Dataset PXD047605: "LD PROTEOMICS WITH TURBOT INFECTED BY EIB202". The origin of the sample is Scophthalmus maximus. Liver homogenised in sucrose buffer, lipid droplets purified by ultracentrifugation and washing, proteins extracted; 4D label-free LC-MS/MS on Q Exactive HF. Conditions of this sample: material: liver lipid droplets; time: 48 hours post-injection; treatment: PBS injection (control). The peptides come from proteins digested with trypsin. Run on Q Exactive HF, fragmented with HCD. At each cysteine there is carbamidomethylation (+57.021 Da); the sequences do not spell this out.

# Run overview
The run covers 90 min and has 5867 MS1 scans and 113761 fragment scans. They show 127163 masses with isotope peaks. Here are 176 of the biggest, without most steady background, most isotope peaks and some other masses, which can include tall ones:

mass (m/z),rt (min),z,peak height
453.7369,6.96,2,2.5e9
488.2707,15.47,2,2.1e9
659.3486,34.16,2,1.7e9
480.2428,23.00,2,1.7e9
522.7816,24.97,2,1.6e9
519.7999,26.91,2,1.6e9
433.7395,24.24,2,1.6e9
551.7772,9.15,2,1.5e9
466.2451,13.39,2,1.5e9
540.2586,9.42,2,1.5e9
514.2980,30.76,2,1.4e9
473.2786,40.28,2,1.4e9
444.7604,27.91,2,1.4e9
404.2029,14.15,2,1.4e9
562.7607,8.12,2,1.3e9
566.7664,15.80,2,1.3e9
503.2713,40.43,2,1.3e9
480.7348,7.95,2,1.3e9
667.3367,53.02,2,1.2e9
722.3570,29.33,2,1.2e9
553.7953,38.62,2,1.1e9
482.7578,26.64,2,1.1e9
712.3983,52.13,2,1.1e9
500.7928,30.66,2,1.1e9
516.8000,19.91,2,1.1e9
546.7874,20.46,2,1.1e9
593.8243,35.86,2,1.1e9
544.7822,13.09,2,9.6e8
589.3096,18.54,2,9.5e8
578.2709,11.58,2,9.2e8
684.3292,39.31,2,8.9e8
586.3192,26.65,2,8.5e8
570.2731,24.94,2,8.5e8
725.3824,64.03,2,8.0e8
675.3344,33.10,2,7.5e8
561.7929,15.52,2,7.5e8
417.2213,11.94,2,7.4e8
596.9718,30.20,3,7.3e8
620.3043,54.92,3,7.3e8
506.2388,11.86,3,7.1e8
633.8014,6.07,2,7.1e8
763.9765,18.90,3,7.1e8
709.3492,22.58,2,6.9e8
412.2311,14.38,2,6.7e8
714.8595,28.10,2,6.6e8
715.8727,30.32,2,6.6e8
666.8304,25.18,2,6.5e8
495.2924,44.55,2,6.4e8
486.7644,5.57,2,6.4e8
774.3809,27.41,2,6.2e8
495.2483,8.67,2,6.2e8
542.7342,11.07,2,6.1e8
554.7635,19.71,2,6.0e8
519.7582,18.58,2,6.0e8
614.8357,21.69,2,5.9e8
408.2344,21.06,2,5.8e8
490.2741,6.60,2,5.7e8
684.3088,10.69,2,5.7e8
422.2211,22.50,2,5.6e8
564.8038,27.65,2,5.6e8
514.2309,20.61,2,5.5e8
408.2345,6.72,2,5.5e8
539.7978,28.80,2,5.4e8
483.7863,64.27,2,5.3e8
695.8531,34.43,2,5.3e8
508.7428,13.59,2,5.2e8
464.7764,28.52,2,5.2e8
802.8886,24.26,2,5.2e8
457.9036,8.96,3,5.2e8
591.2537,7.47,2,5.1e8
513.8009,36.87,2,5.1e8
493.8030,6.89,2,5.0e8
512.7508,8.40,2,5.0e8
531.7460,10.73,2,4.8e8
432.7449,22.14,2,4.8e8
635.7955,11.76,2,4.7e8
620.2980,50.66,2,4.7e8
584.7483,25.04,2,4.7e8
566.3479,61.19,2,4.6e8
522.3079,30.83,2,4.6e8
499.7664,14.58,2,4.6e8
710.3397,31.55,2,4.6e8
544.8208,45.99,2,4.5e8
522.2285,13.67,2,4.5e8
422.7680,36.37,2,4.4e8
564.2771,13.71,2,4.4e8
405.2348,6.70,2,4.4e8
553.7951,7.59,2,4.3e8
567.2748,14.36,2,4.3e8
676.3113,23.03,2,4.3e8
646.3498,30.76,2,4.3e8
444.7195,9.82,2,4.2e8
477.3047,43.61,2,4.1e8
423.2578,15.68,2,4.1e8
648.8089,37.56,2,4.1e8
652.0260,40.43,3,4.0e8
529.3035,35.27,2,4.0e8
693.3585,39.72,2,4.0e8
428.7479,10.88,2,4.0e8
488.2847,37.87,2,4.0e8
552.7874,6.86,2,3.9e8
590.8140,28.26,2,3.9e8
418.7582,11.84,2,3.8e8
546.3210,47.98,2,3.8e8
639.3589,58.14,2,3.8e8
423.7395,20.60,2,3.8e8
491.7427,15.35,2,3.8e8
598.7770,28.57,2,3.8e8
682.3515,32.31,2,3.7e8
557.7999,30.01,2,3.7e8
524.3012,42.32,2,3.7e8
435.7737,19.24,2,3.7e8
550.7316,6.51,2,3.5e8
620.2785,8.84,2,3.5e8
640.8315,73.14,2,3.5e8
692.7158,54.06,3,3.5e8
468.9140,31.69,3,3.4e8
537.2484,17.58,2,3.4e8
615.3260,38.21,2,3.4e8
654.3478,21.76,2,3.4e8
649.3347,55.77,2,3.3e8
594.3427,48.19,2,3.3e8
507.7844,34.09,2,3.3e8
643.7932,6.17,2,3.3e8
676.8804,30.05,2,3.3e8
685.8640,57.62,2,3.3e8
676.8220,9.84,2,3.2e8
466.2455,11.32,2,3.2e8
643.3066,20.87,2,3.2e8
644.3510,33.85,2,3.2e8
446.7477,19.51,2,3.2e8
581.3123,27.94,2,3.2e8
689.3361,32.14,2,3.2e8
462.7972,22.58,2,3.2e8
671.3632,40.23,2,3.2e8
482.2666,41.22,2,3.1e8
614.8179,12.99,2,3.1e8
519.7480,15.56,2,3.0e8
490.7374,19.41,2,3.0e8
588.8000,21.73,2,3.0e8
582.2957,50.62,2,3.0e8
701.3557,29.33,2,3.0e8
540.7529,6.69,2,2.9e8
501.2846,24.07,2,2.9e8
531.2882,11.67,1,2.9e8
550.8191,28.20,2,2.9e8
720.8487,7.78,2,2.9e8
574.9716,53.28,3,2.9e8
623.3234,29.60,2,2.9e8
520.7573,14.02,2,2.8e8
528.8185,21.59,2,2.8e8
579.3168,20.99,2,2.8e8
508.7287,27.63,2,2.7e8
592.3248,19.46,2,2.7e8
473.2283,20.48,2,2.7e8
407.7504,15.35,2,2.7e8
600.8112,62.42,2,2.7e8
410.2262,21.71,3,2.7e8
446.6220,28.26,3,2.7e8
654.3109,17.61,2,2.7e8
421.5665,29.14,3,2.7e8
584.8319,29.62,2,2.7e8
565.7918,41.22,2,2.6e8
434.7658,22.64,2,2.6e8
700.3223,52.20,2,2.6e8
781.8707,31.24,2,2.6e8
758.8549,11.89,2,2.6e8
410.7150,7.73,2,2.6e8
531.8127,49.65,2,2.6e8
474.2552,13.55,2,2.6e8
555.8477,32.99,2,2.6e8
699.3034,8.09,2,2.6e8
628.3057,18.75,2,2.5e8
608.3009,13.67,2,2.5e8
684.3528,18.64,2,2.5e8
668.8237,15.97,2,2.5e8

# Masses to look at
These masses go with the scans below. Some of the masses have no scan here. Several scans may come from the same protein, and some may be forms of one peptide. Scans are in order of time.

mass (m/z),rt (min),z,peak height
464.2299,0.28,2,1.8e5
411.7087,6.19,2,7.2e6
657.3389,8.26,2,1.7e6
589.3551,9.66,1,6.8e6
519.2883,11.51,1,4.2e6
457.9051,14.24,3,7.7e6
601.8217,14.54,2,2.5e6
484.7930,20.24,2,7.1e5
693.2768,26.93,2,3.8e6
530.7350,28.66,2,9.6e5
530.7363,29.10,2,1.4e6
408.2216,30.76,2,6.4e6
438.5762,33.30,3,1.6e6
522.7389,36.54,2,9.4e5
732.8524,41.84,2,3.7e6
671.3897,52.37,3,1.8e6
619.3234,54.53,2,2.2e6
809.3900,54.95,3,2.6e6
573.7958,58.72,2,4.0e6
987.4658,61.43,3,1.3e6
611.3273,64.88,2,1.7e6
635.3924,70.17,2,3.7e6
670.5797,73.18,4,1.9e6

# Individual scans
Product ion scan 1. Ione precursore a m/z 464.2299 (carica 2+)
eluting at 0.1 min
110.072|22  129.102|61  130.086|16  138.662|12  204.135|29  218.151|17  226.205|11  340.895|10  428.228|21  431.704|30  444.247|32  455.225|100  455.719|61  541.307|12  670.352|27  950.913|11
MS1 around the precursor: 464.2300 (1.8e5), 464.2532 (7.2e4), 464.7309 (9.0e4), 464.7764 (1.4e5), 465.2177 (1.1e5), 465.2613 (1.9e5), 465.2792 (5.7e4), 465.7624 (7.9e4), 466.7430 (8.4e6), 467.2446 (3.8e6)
Interpreted peaks: 204.135: y2 +GK | 428.228: y4 +SH | 541.307: y5 +L | 670.352: y6 +E | 129.102: y1-H2O | 130.086: y1-NH3 | 455.225: precursor-H2O^2 | 455.719: precursor-NH3^2 | 110.072: Imm-H
Hits:
- QEELSHGK, very likely, 95%

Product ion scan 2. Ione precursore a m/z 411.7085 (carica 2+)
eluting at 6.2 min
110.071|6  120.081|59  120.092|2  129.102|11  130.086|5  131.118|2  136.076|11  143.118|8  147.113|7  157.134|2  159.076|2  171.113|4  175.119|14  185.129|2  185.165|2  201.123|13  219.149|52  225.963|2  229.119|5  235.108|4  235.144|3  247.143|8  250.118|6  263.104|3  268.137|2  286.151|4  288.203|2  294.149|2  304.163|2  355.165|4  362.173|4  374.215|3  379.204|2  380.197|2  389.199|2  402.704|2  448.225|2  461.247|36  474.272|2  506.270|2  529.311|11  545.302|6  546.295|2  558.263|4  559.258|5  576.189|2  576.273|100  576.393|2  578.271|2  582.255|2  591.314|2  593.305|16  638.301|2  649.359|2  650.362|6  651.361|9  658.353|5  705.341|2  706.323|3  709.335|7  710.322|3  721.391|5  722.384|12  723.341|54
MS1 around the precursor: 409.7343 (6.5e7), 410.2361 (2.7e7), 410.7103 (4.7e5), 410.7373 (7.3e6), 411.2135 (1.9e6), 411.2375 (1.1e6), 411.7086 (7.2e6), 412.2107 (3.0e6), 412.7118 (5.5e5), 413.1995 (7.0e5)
Interpreted peaks: 175.119: y1 +R | 374.215: y3 +AQ | 461.247: y4 +S | 576.273: y5 +D | 723.341: y6 +F | 247.143: b2 +VF | 362.173: b3 +D | 286.151: y2-NH3 | 558.263: y5-H2O | 706.323: y6-NH3 | 219.149: a2 | 402.704: precursor-H2O^2 | 159.076: internal-SA | 235.108: internal-FD-CO | 263.104: internal-FD | 120.081: Imm-F
Hits:
- VFDSAQR, very likely, 85%

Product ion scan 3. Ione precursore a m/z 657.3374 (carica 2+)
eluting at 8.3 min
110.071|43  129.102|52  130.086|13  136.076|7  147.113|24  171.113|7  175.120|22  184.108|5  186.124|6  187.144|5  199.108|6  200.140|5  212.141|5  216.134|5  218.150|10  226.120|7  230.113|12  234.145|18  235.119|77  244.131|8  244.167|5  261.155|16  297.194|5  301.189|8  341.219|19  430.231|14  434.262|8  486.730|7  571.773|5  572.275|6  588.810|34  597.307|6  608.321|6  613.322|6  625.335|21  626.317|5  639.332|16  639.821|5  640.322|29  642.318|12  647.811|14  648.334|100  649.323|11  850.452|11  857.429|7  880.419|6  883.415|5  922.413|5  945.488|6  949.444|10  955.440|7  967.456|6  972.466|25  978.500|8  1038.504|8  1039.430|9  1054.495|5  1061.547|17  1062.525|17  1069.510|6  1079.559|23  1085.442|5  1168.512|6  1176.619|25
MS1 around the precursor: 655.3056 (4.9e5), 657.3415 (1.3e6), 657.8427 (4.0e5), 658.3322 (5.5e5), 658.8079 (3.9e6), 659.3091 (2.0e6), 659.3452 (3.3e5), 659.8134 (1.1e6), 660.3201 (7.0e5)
Interpreted peaks: 147.113: y1 +K | 234.145: y2 +S | 434.262: y4 +SL | 850.452: y8 | 1079.559: y10 +TQ | 1176.619: y11 +P | 588.810: y11^2 | 235.119: b2 +HP | 880.419: b8 | 967.456: b9 +S | 129.102: y1-H2O | 130.086: y1-NH3 | 216.134: y2-H2O | 1061.547: y10-H2O | 949.444: b9-H2O | 1062.525: b10-H2O | 648.334: precursor-H2O^2 | 171.113: internal-PT-CO | 199.108: internal-PT | 230.113: internal-TQ | 110.071: Imm-H
Hits:
- HPTQSSIESLSK, near certain, 99%

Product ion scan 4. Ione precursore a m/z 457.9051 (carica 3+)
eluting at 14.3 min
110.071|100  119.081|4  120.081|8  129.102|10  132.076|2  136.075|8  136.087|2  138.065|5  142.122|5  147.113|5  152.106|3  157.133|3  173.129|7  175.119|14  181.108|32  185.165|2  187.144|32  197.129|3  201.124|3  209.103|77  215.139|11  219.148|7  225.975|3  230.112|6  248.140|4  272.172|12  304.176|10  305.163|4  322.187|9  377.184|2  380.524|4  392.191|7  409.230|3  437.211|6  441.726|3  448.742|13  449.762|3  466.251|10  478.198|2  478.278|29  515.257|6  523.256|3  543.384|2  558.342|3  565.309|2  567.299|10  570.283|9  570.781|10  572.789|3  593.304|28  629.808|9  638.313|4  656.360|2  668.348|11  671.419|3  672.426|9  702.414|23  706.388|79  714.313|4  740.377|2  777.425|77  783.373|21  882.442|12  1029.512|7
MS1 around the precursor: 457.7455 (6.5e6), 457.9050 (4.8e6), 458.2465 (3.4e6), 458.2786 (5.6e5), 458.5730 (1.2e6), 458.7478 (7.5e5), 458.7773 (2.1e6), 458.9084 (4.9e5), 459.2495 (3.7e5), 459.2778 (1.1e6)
Interpreted peaks: 175.119: y1 +R | 272.172: y2 +P | 409.230: y3 +H | 466.251: y4 +G | 567.299: y5 +T | 668.348: y6 +T | 783.373: y7 +D | 392.191: y7^2 | 882.442: y8 +V | 441.726: y8^2 | 1029.512: y9 +F | 515.257: y9^2 | 629.808: y11^2 +TQ | 215.139: b2 +LT | 570.283: y10-H2O^2 | 570.781: y10-NH3^2 | 197.129: b2-H2O | 187.144: a2 | 377.184: internal-TQF | 110.071: Imm-H | 120.081: Imm-F
Hits:
- LTQFVDTTGHPR, near certain, 99%
Another precursor seems to contribute: HAIDGVFR (2+), giving 209.103: b2 | 322.187: b3 | 437.211: b4 | 478.278: y4 | 593.304: b6 | 706.388: y6 | 740.377: b7 | 777.425: y7

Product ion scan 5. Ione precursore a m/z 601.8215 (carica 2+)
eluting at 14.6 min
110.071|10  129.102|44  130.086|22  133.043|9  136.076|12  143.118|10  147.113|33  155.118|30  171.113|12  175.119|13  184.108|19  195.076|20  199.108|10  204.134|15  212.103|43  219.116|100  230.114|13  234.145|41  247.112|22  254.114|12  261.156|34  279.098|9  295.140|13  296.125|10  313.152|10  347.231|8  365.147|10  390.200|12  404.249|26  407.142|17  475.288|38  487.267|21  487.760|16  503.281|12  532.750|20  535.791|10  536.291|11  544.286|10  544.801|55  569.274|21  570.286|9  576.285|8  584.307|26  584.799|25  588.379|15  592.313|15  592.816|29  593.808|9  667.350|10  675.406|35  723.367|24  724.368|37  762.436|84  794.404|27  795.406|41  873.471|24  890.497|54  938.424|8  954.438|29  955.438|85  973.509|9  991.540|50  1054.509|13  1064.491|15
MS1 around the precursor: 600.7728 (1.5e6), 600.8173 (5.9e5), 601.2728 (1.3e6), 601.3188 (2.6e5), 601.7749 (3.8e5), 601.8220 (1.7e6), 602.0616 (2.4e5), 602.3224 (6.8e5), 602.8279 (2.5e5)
Interpreted peaks: 147.113: y1 +K | 234.145: y2 +S | 347.231: y3 +L | 404.249: y4 +G | 475.288: y5 +A | 588.379: y6 +I | 675.406: y7 +S | 762.436: y8 +S | 890.497: y9 +Q | 991.540: y10 +T | 544.801: y11^2 +P | 212.103: b2 +NP | 313.152: b3 +T | 129.102: y1-H2O | 130.086: y1-NH3 | 873.471: y9-NH3 | 487.267: y10-H2O^2 | 487.760: y10-NH3^2 | 535.791: y11-H2O^2 | 536.291: y11-NH3^2 | 195.076: b2-NH3 | 295.140: b3-H2O | 296.125: b3-NH3 | 184.108: a2 | 592.816: precursor-H2O^2 | 143.118: internal-GL-CO | 171.113: internal-GL | 199.108: internal-PT | 230.114: internal-TQ
Hits:
- NPTQSSIAGLSK, near certain, 99%
Another precursor seems to contribute: M(+15.99)VCAGYLEGGK (2+), giving 204.134: y2 | 247.112: b2 | 261.156: y3 | 390.200: y4 | 407.142: b3 | 503.281: y5 | 723.367: y7 | 794.404: y8 | 954.438: y9

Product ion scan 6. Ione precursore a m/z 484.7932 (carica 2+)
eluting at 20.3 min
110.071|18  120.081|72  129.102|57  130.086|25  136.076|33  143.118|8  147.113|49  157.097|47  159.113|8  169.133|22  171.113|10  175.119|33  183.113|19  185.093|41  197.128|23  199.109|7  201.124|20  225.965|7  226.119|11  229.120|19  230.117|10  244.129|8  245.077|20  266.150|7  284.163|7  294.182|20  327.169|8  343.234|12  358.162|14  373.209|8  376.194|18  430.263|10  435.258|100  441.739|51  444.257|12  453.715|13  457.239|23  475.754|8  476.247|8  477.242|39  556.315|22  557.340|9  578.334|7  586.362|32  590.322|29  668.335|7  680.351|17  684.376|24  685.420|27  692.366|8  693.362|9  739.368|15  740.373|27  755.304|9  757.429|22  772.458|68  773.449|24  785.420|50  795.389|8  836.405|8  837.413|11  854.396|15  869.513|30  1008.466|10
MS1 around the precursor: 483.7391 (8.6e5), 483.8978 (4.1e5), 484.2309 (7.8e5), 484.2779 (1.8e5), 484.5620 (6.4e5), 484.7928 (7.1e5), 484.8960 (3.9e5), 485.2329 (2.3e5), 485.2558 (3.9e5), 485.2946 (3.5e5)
Interpreted peaks: 147.113: y1 +K | 343.234: y3 +PV | 430.263: y4 +S | 586.362: y6 +GV | 685.420: y7 +V | 772.458: y8 +S | 869.513: y9 +P | 435.258: y9^2 | 197.128: b2 +VP | 284.163: b3 +S | 129.102: y1-H2O | 130.086: y1-NH3 | 266.150: b3-H2O | 169.133: a2 | 226.119: internal-SVG-H2O | 244.129: internal-SVG
Hits:
- VPSVGVSPVK, near certain, 99%
Another precursor seems to contribute: IDEVEEM(+15.99)LTSNR (3+), giving 175.119: y1 | 229.120: b2 | 358.162: b3 | 376.194: y3 | 477.242: y4 | 590.322: y5

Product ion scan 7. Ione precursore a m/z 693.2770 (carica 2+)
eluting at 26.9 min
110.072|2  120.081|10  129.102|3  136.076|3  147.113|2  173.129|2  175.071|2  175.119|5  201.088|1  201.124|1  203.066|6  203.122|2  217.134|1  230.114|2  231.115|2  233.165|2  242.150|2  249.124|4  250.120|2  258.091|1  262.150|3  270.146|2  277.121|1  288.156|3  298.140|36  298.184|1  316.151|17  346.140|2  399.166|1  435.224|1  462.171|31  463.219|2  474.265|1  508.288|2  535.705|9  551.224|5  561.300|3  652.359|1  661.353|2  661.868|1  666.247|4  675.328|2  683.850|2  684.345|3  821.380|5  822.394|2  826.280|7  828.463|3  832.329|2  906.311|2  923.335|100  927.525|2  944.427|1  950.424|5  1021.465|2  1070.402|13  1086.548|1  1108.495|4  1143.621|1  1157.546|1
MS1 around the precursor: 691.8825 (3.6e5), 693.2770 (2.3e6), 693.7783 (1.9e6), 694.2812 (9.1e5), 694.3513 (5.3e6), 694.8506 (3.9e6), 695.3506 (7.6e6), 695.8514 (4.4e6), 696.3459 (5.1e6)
Interpreted peaks: 175.119: y1 +R | 262.150: y2 +S | 551.224: y4 +CE | 666.247: y5 +D | 826.280: y6 +C | 923.335: y7 +P | 462.171: y7^2 | 1070.402: y8 +F | 535.705: y8^2 | 203.066: b2 +DS | 316.151: b3 +L | 463.219: b4 +F | 906.311: y7-NH3 | 298.140: b3-H2O | 175.071: a2 | 288.156: a3 | 435.224: a4 | 173.129: internal-SL-CO | 201.124: internal-SL | 258.091: internal-PC | 120.081: Imm-F
Hits:
- DSLFPCDCESR, near certain, 99%

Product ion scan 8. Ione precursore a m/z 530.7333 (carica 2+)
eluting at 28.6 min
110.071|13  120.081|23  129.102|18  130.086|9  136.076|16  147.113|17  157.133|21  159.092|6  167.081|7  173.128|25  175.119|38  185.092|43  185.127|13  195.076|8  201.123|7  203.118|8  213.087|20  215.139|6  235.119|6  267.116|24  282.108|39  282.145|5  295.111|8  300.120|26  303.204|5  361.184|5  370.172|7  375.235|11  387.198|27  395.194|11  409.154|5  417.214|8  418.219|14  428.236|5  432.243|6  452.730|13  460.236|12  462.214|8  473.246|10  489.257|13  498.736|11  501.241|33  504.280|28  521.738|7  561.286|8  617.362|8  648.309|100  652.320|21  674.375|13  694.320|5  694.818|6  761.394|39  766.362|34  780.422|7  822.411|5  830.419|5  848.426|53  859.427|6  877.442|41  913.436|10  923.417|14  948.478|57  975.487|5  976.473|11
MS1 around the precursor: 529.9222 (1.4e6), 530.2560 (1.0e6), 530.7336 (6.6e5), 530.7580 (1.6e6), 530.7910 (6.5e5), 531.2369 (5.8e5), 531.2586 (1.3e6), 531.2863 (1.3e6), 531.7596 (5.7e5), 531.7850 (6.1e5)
Interpreted peaks: 175.119: y1 +R | 418.219: y3 +GW | 489.257: y4 +A | 652.320: y5 +Y | 766.362: y6 +N | 913.436: y7 +F | 295.111: b2 +M(+15.99)F | 409.154: b3 +N | 267.116: a2 | 498.736: precursor-CH4SO^2 | 120.081: Imm-F | 136.076: Imm-Y | 159.092: Imm-W
Hits:
- M(+15.99)FNYAGWR, very likely, 90%

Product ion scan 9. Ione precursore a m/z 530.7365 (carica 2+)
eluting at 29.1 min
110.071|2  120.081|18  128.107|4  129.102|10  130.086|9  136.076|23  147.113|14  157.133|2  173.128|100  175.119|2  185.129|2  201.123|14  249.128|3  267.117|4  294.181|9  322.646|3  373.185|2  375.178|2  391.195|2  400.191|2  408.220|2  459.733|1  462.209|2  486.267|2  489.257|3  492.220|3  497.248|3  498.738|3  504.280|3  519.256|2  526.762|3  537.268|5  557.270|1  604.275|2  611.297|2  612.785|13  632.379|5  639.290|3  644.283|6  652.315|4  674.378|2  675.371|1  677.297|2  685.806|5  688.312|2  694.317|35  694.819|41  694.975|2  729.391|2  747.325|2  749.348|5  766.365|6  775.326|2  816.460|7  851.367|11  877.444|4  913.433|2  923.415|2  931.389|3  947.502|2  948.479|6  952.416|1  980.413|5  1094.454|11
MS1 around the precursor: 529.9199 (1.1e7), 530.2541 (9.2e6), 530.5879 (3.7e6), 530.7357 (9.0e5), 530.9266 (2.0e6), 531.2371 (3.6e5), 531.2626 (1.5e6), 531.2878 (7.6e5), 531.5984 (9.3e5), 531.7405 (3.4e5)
Same precursor as scan 8 and at about the same time. The peaks in common include that scan's y1, y4, y5, y6 and y7.
Interpreted peaks: 175.119: y1 +R | 489.257: y4 +AGW | 652.315: y5 +Y | 766.365: y6 +N | 913.433: y7 +F | 267.117: a2 | 498.738: precursor-CH4SO^2 | 120.081: Imm-F | 136.076: Imm-Y
Hits:
- M(+15.99)FNYAGWR, very likely, 90%

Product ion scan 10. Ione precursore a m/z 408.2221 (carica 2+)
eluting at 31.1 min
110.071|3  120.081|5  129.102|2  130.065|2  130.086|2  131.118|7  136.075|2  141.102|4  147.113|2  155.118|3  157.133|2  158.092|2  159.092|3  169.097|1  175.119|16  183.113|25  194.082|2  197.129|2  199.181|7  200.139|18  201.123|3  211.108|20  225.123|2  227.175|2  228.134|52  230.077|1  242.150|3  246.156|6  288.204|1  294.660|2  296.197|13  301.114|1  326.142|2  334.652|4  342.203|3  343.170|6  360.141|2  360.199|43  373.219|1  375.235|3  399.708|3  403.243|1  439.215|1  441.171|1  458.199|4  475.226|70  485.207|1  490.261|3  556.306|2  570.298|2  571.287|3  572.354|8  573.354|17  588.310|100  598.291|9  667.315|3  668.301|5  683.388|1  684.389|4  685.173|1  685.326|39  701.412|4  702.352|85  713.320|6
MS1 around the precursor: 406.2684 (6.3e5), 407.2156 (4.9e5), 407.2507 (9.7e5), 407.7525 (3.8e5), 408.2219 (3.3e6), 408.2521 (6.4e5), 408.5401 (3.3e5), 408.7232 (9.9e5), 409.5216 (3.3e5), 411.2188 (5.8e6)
Interpreted peaks: no assignments
Hits: no reliable match

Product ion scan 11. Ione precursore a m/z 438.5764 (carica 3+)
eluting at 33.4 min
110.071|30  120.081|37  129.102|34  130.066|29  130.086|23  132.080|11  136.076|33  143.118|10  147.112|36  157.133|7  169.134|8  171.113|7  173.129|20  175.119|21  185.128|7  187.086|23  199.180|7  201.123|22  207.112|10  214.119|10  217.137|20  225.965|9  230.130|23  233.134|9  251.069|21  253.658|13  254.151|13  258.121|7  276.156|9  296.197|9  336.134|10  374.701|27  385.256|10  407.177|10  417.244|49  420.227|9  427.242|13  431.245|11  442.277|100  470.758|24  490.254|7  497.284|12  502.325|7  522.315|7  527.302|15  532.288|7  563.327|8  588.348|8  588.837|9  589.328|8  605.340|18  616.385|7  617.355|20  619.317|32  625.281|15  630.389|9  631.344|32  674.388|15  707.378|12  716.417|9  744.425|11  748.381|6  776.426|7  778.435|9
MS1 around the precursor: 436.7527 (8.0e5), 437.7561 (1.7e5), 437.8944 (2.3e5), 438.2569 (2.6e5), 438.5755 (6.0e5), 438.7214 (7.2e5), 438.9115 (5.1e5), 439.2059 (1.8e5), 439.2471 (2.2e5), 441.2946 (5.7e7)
Interpreted peaks: 147.112: y1 +K | 276.156: y2 +E | 502.325: y4 +LI | 617.355: y5 +D | 716.417: y6 +V | 427.242: y7^2 +H | 470.758: y8^2 +S | 527.302: y9^2 +L | 129.102: y1-H2O | 130.086: y1-NH3 | 130.066: y2-NH3^2 | 233.134: a2 | 417.244: precursor-CH4SO^3 | 110.071: Imm-H
Hits:
- M(+15.99)LLSHVDLIEK, near certain, 99%

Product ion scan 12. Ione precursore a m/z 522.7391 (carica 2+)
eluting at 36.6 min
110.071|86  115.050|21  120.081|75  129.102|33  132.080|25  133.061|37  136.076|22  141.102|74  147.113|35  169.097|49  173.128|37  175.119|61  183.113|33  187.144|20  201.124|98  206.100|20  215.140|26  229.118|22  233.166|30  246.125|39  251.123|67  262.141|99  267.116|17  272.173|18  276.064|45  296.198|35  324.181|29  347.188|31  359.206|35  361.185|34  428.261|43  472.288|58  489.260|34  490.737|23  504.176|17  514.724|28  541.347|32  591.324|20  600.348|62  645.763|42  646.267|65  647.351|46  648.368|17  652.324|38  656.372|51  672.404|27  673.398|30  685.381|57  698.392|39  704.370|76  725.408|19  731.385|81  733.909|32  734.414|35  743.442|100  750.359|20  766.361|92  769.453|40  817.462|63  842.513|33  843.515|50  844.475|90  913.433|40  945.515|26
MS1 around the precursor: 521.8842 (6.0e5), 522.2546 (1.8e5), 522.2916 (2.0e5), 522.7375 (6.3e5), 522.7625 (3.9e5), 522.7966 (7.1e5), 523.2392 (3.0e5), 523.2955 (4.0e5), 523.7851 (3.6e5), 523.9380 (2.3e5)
Against scan 8, the neutral mass is about 15.99 Da lighter. The peaks in common include scan 8's y1, y4, y5, y6 and y7.
Interpreted peaks: 175.119: y1 +R | 489.260: y4 +AGW | 652.324: y5 +Y | 766.361: y6 +N | 913.433: y7 +F | 251.123: a2 | 120.081: Imm-F | 136.076: Imm-Y
Hits:
- MFNYAGWR, near certain, 99%
Another precursor seems to contribute: VTLMQLPSR (2+), giving 201.124: b2 | 359.206: y3 | 472.288: y4 | 600.348: y5 | 731.385: y6 | 844.475: y7 | 945.515: y8

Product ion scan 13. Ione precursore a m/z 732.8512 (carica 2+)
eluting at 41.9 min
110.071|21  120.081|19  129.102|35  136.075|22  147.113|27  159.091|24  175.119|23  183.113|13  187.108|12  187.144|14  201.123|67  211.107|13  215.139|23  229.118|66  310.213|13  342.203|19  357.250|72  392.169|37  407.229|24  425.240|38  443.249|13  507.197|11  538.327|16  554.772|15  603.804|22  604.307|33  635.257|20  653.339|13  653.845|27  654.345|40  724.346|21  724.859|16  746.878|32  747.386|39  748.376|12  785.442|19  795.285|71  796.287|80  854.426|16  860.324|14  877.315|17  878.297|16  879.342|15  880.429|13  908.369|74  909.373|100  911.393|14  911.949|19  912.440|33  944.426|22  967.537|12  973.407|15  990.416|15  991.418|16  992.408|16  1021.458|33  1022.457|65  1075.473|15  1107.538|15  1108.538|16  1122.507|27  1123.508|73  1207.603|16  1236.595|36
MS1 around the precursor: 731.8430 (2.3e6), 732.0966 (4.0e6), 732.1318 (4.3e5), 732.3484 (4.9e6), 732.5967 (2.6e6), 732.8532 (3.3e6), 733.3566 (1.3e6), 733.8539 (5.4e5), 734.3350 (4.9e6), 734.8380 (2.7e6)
Interpreted peaks: 175.119: y1 +R | 392.169: y3 +CG | 507.197: y4 +D | 635.257: y5 +Q | 795.285: y6 +C | 908.369: y7 +L | 1021.458: y8 +L | 1122.507: y9 +T | 229.118: b2 +EV | 342.203: b3 +L | 443.249: b4 +T | 211.107: b2-H2O | 425.240: b4-H2O | 538.327: b5-H2O | 201.123: a2 | 796.287: y6 isotope | 909.373: y7 isotope | 1022.457: y8 isotope | 1123.508: y9 isotope
Hits:
- EVLTLLCQDCGR isolated at M+1, near certain, 99%

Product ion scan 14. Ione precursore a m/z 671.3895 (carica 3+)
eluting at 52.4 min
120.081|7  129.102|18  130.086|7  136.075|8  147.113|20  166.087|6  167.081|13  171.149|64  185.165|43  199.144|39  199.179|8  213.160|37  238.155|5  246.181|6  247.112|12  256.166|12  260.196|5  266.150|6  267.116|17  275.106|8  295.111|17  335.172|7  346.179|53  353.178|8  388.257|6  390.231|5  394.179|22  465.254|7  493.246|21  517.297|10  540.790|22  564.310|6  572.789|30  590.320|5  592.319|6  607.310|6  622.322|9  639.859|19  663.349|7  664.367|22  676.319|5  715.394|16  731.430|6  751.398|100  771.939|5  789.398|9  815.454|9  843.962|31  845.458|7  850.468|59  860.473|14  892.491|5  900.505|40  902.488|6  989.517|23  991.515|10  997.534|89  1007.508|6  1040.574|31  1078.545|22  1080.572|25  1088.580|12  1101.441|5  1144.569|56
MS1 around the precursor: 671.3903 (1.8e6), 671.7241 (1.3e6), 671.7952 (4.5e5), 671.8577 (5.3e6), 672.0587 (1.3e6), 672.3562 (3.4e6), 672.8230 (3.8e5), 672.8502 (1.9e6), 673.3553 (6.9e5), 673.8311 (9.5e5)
Interpreted peaks: 147.113: y1 +K | 246.181: y2 +V | 1040.574: y10 | 715.394: y13^2 +FNK | 771.939: y14^2 +I | 815.454: y15^2 +S | 843.962: y16^2 +G | 900.505: y17^2 +L | 213.160: b2 +VL | 129.102: y1-H2O | 130.086: y1-NH3 | 185.165: a2 | 120.081: Imm-F
Hits:
- VLLGSIFNKPVNANVAEVK, very likely, 90%
Another precursor seems to contribute: GVVVSILDDGIEK (2+), giving 256.166: b3 | 676.319: y6 | 789.398: y7 | 902.488: y8 | 989.517: y9 | 1088.580: y10

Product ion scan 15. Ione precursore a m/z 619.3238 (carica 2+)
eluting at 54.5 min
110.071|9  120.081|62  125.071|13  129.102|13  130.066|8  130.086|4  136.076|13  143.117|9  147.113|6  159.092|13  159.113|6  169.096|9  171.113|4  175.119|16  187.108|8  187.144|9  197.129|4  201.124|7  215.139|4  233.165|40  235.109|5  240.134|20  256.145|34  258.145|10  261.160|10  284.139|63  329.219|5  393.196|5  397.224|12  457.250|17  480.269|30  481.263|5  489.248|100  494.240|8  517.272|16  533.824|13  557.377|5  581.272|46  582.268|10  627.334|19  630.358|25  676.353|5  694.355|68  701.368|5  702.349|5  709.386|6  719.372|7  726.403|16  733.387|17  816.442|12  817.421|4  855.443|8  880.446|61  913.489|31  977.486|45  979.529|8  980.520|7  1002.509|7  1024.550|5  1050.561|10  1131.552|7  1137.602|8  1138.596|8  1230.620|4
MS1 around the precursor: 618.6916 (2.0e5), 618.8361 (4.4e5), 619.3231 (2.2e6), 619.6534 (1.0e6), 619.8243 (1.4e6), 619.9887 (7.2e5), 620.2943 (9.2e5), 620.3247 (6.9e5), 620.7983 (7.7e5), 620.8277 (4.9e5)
Interpreted peaks: 175.119: y1 +R | 393.196: y3 +AM(+15.99) | 494.240: y4 +T | 581.272: y5 +S | 694.355: y6 +I | 977.486: y8 +PW | 489.248: y8^2 | 261.160: b2 +FL | 517.272: y5-CH4SO | 630.358: y6-CH4SO | 816.442: y7-CH4SO | 913.489: y8-CH4SO | 457.250: y8-CH4SO^2 | 726.403: b6-H2O | 233.165: a2 | 201.124: internal-IS | 256.145: internal-PW-CO | 284.139: internal-PW | 397.224: internal-LPW | 120.081: Imm-F | 159.092: Imm-W
Hits:
- FLPWISTAM(+15.99)R, near certain, 99%
Another precursor seems to contribute: VSAVFGWEITK (2+), giving 147.113: y1 | 187.108: b2 | 258.145: b3 | 733.387: y6 | 979.529: y8 | 1050.561: y9 | 1137.602: y10

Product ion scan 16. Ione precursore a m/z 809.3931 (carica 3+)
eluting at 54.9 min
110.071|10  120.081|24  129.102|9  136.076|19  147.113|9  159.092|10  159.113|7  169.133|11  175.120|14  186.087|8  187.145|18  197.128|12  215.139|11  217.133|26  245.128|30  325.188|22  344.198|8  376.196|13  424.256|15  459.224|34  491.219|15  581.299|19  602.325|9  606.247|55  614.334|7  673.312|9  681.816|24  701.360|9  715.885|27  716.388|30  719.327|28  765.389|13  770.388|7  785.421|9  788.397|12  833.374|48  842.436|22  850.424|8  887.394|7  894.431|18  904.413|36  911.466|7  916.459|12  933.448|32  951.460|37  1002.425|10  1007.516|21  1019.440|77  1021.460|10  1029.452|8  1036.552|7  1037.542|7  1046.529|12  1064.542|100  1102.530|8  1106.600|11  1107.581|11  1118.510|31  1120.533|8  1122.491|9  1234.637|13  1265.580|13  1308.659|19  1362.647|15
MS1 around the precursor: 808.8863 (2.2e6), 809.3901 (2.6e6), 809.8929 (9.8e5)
Interpreted peaks: 175.120: y1 +R | 376.196: y3 +NS | 491.219: y4 +D | 606.247: y5 +D | 719.327: y6 +I | 833.374: y7 +N | 904.413: y8 +A | 1019.440: y9 +D | 1118.510: y10 +V | 1265.580: y11 +F | 1362.647: y12 +P | 681.816: y12^2 | 215.139: b2 +TI | 614.334: b5 +VYH | 701.360: b6 +S | 788.397: b7 +S | 951.460: b8 +Y | 1064.542: b9 +L | 581.299: b10^2 +P | 1308.659: b11 +F | 245.128: y2-NH3 | 887.394: y8-NH3 | 1002.425: y9-NH3 | 673.312: y12-NH3^2 | 197.128: b2-H2O | 770.388: b7-H2O | 933.448: b8-H2O | 1046.529: b9-H2O | 187.145: a2 | 1036.552: a9 | 186.087: internal-AN | 344.198: internal-PFV | 459.224: internal-PFVD | 110.071: Imm-H | 120.081: Imm-F | 136.076: Imm-Y
Hits:
- TIVYHSSYLPFVDANIDDNSR, near certain, 99%
Another precursor seems to contribute: SVPVQVLEYGEAVAR (2+), giving 602.325: y6 | 765.389: y7 | 894.431: y8 | 1007.516: y9 | 1234.637: y11

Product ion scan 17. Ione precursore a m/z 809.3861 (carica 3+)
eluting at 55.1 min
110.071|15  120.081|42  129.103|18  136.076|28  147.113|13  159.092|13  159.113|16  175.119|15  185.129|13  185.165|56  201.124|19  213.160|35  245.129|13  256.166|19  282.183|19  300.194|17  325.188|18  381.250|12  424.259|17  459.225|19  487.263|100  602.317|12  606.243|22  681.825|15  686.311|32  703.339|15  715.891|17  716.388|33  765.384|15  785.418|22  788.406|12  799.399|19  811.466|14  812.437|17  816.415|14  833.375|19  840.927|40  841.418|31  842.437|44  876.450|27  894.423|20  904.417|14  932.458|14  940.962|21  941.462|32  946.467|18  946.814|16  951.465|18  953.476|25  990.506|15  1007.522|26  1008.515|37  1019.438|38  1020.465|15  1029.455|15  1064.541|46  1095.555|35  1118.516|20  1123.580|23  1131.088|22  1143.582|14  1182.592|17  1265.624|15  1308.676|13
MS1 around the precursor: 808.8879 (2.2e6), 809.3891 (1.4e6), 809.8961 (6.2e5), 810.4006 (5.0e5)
The same precursor as scan 16 and at about the same time. Shared peaks include that scan's b11, y1, y5, y7, y8, y9, y10 and y12^2.
Interpreted peaks: 175.119: y1 +R | 606.243: y5 | 833.375: y7 +NI | 904.417: y8 +A | 1019.438: y9 +D | 1118.516: y10 +V | 681.825: y12^2 +PF | 788.406: b7 | 951.465: b8 +Y | 1064.541: b9 +L | 1308.676: b11 +PF | 245.129: y2-NH3 | 1143.582: b10-H2O | 459.225: internal-PFVD | 110.071: Imm-H | 120.081: Imm-F | 136.076: Imm-Y
Hits:
- TIVYHSSYLPFVDANIDDNSR, very likely, 90%
Another precursor seems to contribute: IAALQSAGVVVSM(+15.99)SPAQLGSTM(+15.99)FK (3+), giving 147.113: y1 | 185.129: b2 | 256.166: b3 | 811.466: b9 | 1095.555: y10 | 1182.592: y11

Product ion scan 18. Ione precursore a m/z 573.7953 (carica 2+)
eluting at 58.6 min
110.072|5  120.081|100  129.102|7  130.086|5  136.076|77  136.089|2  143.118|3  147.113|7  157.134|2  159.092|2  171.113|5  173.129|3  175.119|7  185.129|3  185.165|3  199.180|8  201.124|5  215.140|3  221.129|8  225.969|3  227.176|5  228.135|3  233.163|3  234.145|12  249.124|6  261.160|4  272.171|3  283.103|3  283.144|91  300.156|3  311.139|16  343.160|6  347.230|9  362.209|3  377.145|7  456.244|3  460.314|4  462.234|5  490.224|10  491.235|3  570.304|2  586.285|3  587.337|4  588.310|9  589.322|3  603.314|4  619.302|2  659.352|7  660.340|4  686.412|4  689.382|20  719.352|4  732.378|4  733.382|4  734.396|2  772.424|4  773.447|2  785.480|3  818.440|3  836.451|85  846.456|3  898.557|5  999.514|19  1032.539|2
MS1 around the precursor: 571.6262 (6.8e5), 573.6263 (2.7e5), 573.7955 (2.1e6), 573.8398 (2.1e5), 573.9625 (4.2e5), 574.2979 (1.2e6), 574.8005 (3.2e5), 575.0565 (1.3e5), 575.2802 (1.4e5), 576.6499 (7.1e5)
Interpreted peaks: 147.113: y1 +K | 234.145: y2 +S | 347.230: y3 +L | 460.314: y4 +L | 689.382: y6 +DN | 836.451: y7 +F | 999.514: y8 +Y | 311.139: b2 +FY | 129.102: y1-H2O | 130.086: y1-NH3 | 818.440: y7-H2O | 283.144: a2 | 173.129: internal-LS-CO | 199.180: internal-LL-CO | 201.124: internal-LS | 227.176: internal-LL | 228.135: internal-NL | 343.160: internal-DNL | 377.145: internal-FDN | 456.244: internal-DNLL | 120.081: Imm-F | 136.076: Imm-Y
Hits:
- FYFDNLLSK, near certain, 99%

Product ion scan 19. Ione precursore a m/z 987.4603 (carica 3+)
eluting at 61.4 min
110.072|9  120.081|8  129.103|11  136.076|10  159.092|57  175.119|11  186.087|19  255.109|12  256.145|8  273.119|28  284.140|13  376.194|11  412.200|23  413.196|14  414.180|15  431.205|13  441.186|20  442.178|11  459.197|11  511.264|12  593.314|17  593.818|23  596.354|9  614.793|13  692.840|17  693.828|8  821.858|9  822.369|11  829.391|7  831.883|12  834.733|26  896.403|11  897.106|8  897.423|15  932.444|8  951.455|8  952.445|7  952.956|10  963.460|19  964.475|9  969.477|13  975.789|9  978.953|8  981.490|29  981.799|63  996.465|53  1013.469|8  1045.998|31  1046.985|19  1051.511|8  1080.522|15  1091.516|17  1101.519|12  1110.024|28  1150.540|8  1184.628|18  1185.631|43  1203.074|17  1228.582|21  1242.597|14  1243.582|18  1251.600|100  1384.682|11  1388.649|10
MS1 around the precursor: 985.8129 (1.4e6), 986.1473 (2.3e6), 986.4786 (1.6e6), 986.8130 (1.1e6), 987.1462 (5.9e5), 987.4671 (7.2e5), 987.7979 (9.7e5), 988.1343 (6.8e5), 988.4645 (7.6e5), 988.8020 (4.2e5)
Interpreted peaks: 175.119: y1 +R | 376.194: y3 +SN | 963.460: y9 | 1091.516: y10 +Q | 1228.582: y11 +H | 614.793: y11^2 | 1384.682: y13 +GV | 692.840: y13^2 | 831.883: y15^2 +YD | 896.403: y16^2 +E | 952.956: y17^2 +L | 996.465: y18^2 +S | 1045.998: y19^2 +V | 1110.024: y20^2 +Q | 1203.074: y21^2 +W | 1251.600: y22^2 +P | 186.087: b2 +QG | 273.119: b3 +S | 459.197: b4 +W | 1101.519: y20-NH3^2 | 1242.597: y22-H2O^2 | 255.109: b3-H2O | 441.186: b4-H2O | 442.178: b4-NH3 | 951.455: b8-H2O | 952.445: b8-NH3 | 431.205: a4 | 981.799: precursor-NH3^3 | 256.145: internal-WP-CO | 284.140: internal-WP | 412.200: internal-PWQ | 511.264: internal-PWQV | 110.072: Imm-H | 136.076: Imm-Y | 159.092: Imm-W
Hits:
- QGSWPWQVSLEYDGVHQCGGSIISNR, near certain, 99%

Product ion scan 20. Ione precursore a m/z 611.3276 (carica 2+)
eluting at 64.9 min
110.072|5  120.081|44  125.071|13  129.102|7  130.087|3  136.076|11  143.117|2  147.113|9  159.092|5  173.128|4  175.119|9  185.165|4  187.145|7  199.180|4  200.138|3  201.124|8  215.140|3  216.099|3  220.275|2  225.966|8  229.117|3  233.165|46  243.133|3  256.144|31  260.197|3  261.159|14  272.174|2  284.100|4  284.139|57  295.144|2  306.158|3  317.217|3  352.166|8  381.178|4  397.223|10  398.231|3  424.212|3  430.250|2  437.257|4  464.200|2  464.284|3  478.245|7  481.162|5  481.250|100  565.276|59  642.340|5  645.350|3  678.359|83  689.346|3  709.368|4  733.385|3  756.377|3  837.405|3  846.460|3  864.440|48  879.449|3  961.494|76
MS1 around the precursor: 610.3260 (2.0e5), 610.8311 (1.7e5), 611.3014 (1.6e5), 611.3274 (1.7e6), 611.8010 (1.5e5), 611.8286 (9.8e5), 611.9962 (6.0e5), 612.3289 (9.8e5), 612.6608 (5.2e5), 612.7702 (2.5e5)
Compared with scan 15, the neutral mass is about 15.99 Da lighter. Recurring here: that scan's b2 and y1. Shifted by that mass, divided by the ion's charge: that scan's y4 to 478.245, y5 to 565.276, y6 to 678.359, y8 to 961.494, y8^2 to 481.250.
Interpreted peaks: 175.119: y1 +R | 306.158: y2 +M | 478.245: y4 +TA | 565.276: y5 +S | 678.359: y6 +I | 864.440: y7 +W | 961.494: y8 +P | 481.250: y8^2 | 261.159: b2 +FL | 424.212: y7-NH3^2 | 233.165: a2 | 173.128: internal-IS-CO | 201.124: internal-IS | 256.144: internal-PW-CO | 284.139: internal-PW | 397.223: internal-LPW | 120.081: Imm-F | 159.092: Imm-W
Hits:
- FLPWISTAMR, near certain, 99%

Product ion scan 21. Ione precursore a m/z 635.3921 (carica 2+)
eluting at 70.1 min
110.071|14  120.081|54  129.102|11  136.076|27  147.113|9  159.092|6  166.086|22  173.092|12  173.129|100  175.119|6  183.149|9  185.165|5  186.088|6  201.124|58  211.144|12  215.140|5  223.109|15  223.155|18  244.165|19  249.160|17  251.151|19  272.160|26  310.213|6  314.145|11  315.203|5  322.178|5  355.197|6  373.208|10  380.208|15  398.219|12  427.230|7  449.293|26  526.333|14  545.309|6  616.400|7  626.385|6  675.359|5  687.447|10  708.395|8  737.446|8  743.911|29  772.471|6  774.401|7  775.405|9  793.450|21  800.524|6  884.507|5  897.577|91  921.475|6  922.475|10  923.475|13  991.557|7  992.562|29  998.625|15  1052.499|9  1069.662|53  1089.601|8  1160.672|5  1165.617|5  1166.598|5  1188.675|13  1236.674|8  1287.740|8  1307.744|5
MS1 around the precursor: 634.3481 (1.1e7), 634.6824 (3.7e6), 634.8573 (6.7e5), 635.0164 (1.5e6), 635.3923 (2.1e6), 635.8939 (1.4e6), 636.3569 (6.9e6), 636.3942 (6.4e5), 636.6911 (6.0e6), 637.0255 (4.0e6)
Interpreted peaks: 147.113: y1 +K | 616.400: y6 | 687.447: y7 +A | 800.524: y8 +L | 897.577: y9 +P | 449.293: y9^2 | 998.625: y10 +T | 1069.662: y11 +A | 201.124: b2 +TV | 272.160: b3 +A | 373.208: b4 +T | 129.102: y1-H2O | 526.333: y11-H2O^2 | 355.197: b4-H2O | 173.129: a2 | 244.165: a3 | 626.385: precursor-H2O^2 | 173.092: internal-AT | 183.149: internal-PL-CO | 211.144: internal-PL
Hits:
- TVATPLASLLGVK, near certain, 99%

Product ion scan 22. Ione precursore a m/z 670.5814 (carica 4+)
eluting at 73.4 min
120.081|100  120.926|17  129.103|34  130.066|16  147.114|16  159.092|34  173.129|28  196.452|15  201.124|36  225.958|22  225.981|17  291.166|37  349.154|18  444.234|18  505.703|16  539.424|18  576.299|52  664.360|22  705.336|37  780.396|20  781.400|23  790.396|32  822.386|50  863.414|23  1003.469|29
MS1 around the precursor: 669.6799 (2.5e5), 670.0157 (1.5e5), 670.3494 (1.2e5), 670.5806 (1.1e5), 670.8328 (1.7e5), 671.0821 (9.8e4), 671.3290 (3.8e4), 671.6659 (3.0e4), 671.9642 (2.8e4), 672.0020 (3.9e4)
Interpreted peaks: 147.114: y1 +K | 291.166: y3 +GS | 576.299: y6 +GLD | 705.336: y7 +E | 822.386: y14^2 | 1003.469: y17^2 +NTF | 201.124: b2 +LS | 129.103: y1-H2O | 173.129: a2 | 349.154: internal-SFN | 120.081: Imm-F | 159.092: Imm-W
Hits:
- LSFNLVNTFPHHSFFWEGLDGSK, very likely, 90%

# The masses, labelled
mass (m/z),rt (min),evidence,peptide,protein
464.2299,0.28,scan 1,QEELSHGK,hpn
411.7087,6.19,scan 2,VFDSAQR,hpn
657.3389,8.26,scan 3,HPTQSSIESLSK,a variant or close relative of Ceramide synthase 2-like (A0A6A4TCV5)
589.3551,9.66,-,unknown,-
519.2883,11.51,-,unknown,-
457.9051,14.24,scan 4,LTQFVDTTGHPR,calcium/calmodulin-dependent protein kinase (A0A8D3DRC6)
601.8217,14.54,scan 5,NPTQSSIAGLSK,Ceramide synthase 2-like (A0A6A4TCV5)
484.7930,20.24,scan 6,VPSVGVSPVK,Alpha-carbonic anhydrase domain-containing protein (A0A6A4T7E2)
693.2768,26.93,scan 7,DSLFPCDCESR,hpn
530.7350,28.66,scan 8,M(+15.99)FNYAGWR,Ceramide synthase 2-like (A0A6A4TCV5)
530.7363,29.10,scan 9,M(+15.99)FNYAGWR,Ceramide synthase 2-like (A0A6A4TCV5)
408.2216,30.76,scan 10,unknown,-
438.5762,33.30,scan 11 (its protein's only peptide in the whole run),M(+15.99)LLSHVDLIEK,polr2l (rests on one peptide)
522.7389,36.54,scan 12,MFNYAGWR,Ceramide synthase 2-like (A0A6A4TCV5)
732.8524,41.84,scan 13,EVLTLLCQDCGR isolated at M+1,hpn
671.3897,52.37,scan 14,VLLGSIFNKPVNANVAEVK,hpn
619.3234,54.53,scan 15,FLPWISTAM(+15.99)R,hpn
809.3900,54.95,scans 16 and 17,TIVYHSSYLPFVDANIDDNSR,hpn
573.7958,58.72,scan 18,FYFDNLLSK,calcium/calmodulin-dependent protein kinase (A0A8D3DRC6)
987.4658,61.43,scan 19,QGSWPWQVSLEYDGVHQCGGSIISNR,hpn
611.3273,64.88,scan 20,FLPWISTAMR,hpn
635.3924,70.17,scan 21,TVATPLASLLGVK,Ceramide synthase 2-like (A0A6A4TCV5)
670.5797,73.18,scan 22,LSFNLVNTFPHHSFFWEGLDGSK,Alpha-carbonic anhydrase domain-containing protein (A0A6A4T7E2)

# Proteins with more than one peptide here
- Scans 1, 2, 7, 13, 14, 15, 16, 17, 19 and 20: 8 peptides of Serine protease hepsin (hpn, A0A8D3A213). These scans cover residues 74-80, 130-137, 141-163, 179-204, 225-264 and 404-413 of its 427 residues.
- Scans 3, 5, 8, 9, 12 and 21: 4 peptides of Ceramide synthase 2-like (F2P81_001975, A0A6A4TCV5) or of its close relatives.
- Scans 4 and 18: 2 peptides of calcium/calmodulin-dependent protein kinase (LOC118287871, A0A8D3DRC6). These scans cover residues 544-552 and 581-592 of its 625 residues.
- Scans 6 and 22: 2 peptides of Alpha-carbonic anhydrase domain-containing protein (F2P81_006973, A0A6A4T7E2). These scans cover residues 848-870 and 1102-1111 of its 1473 residues.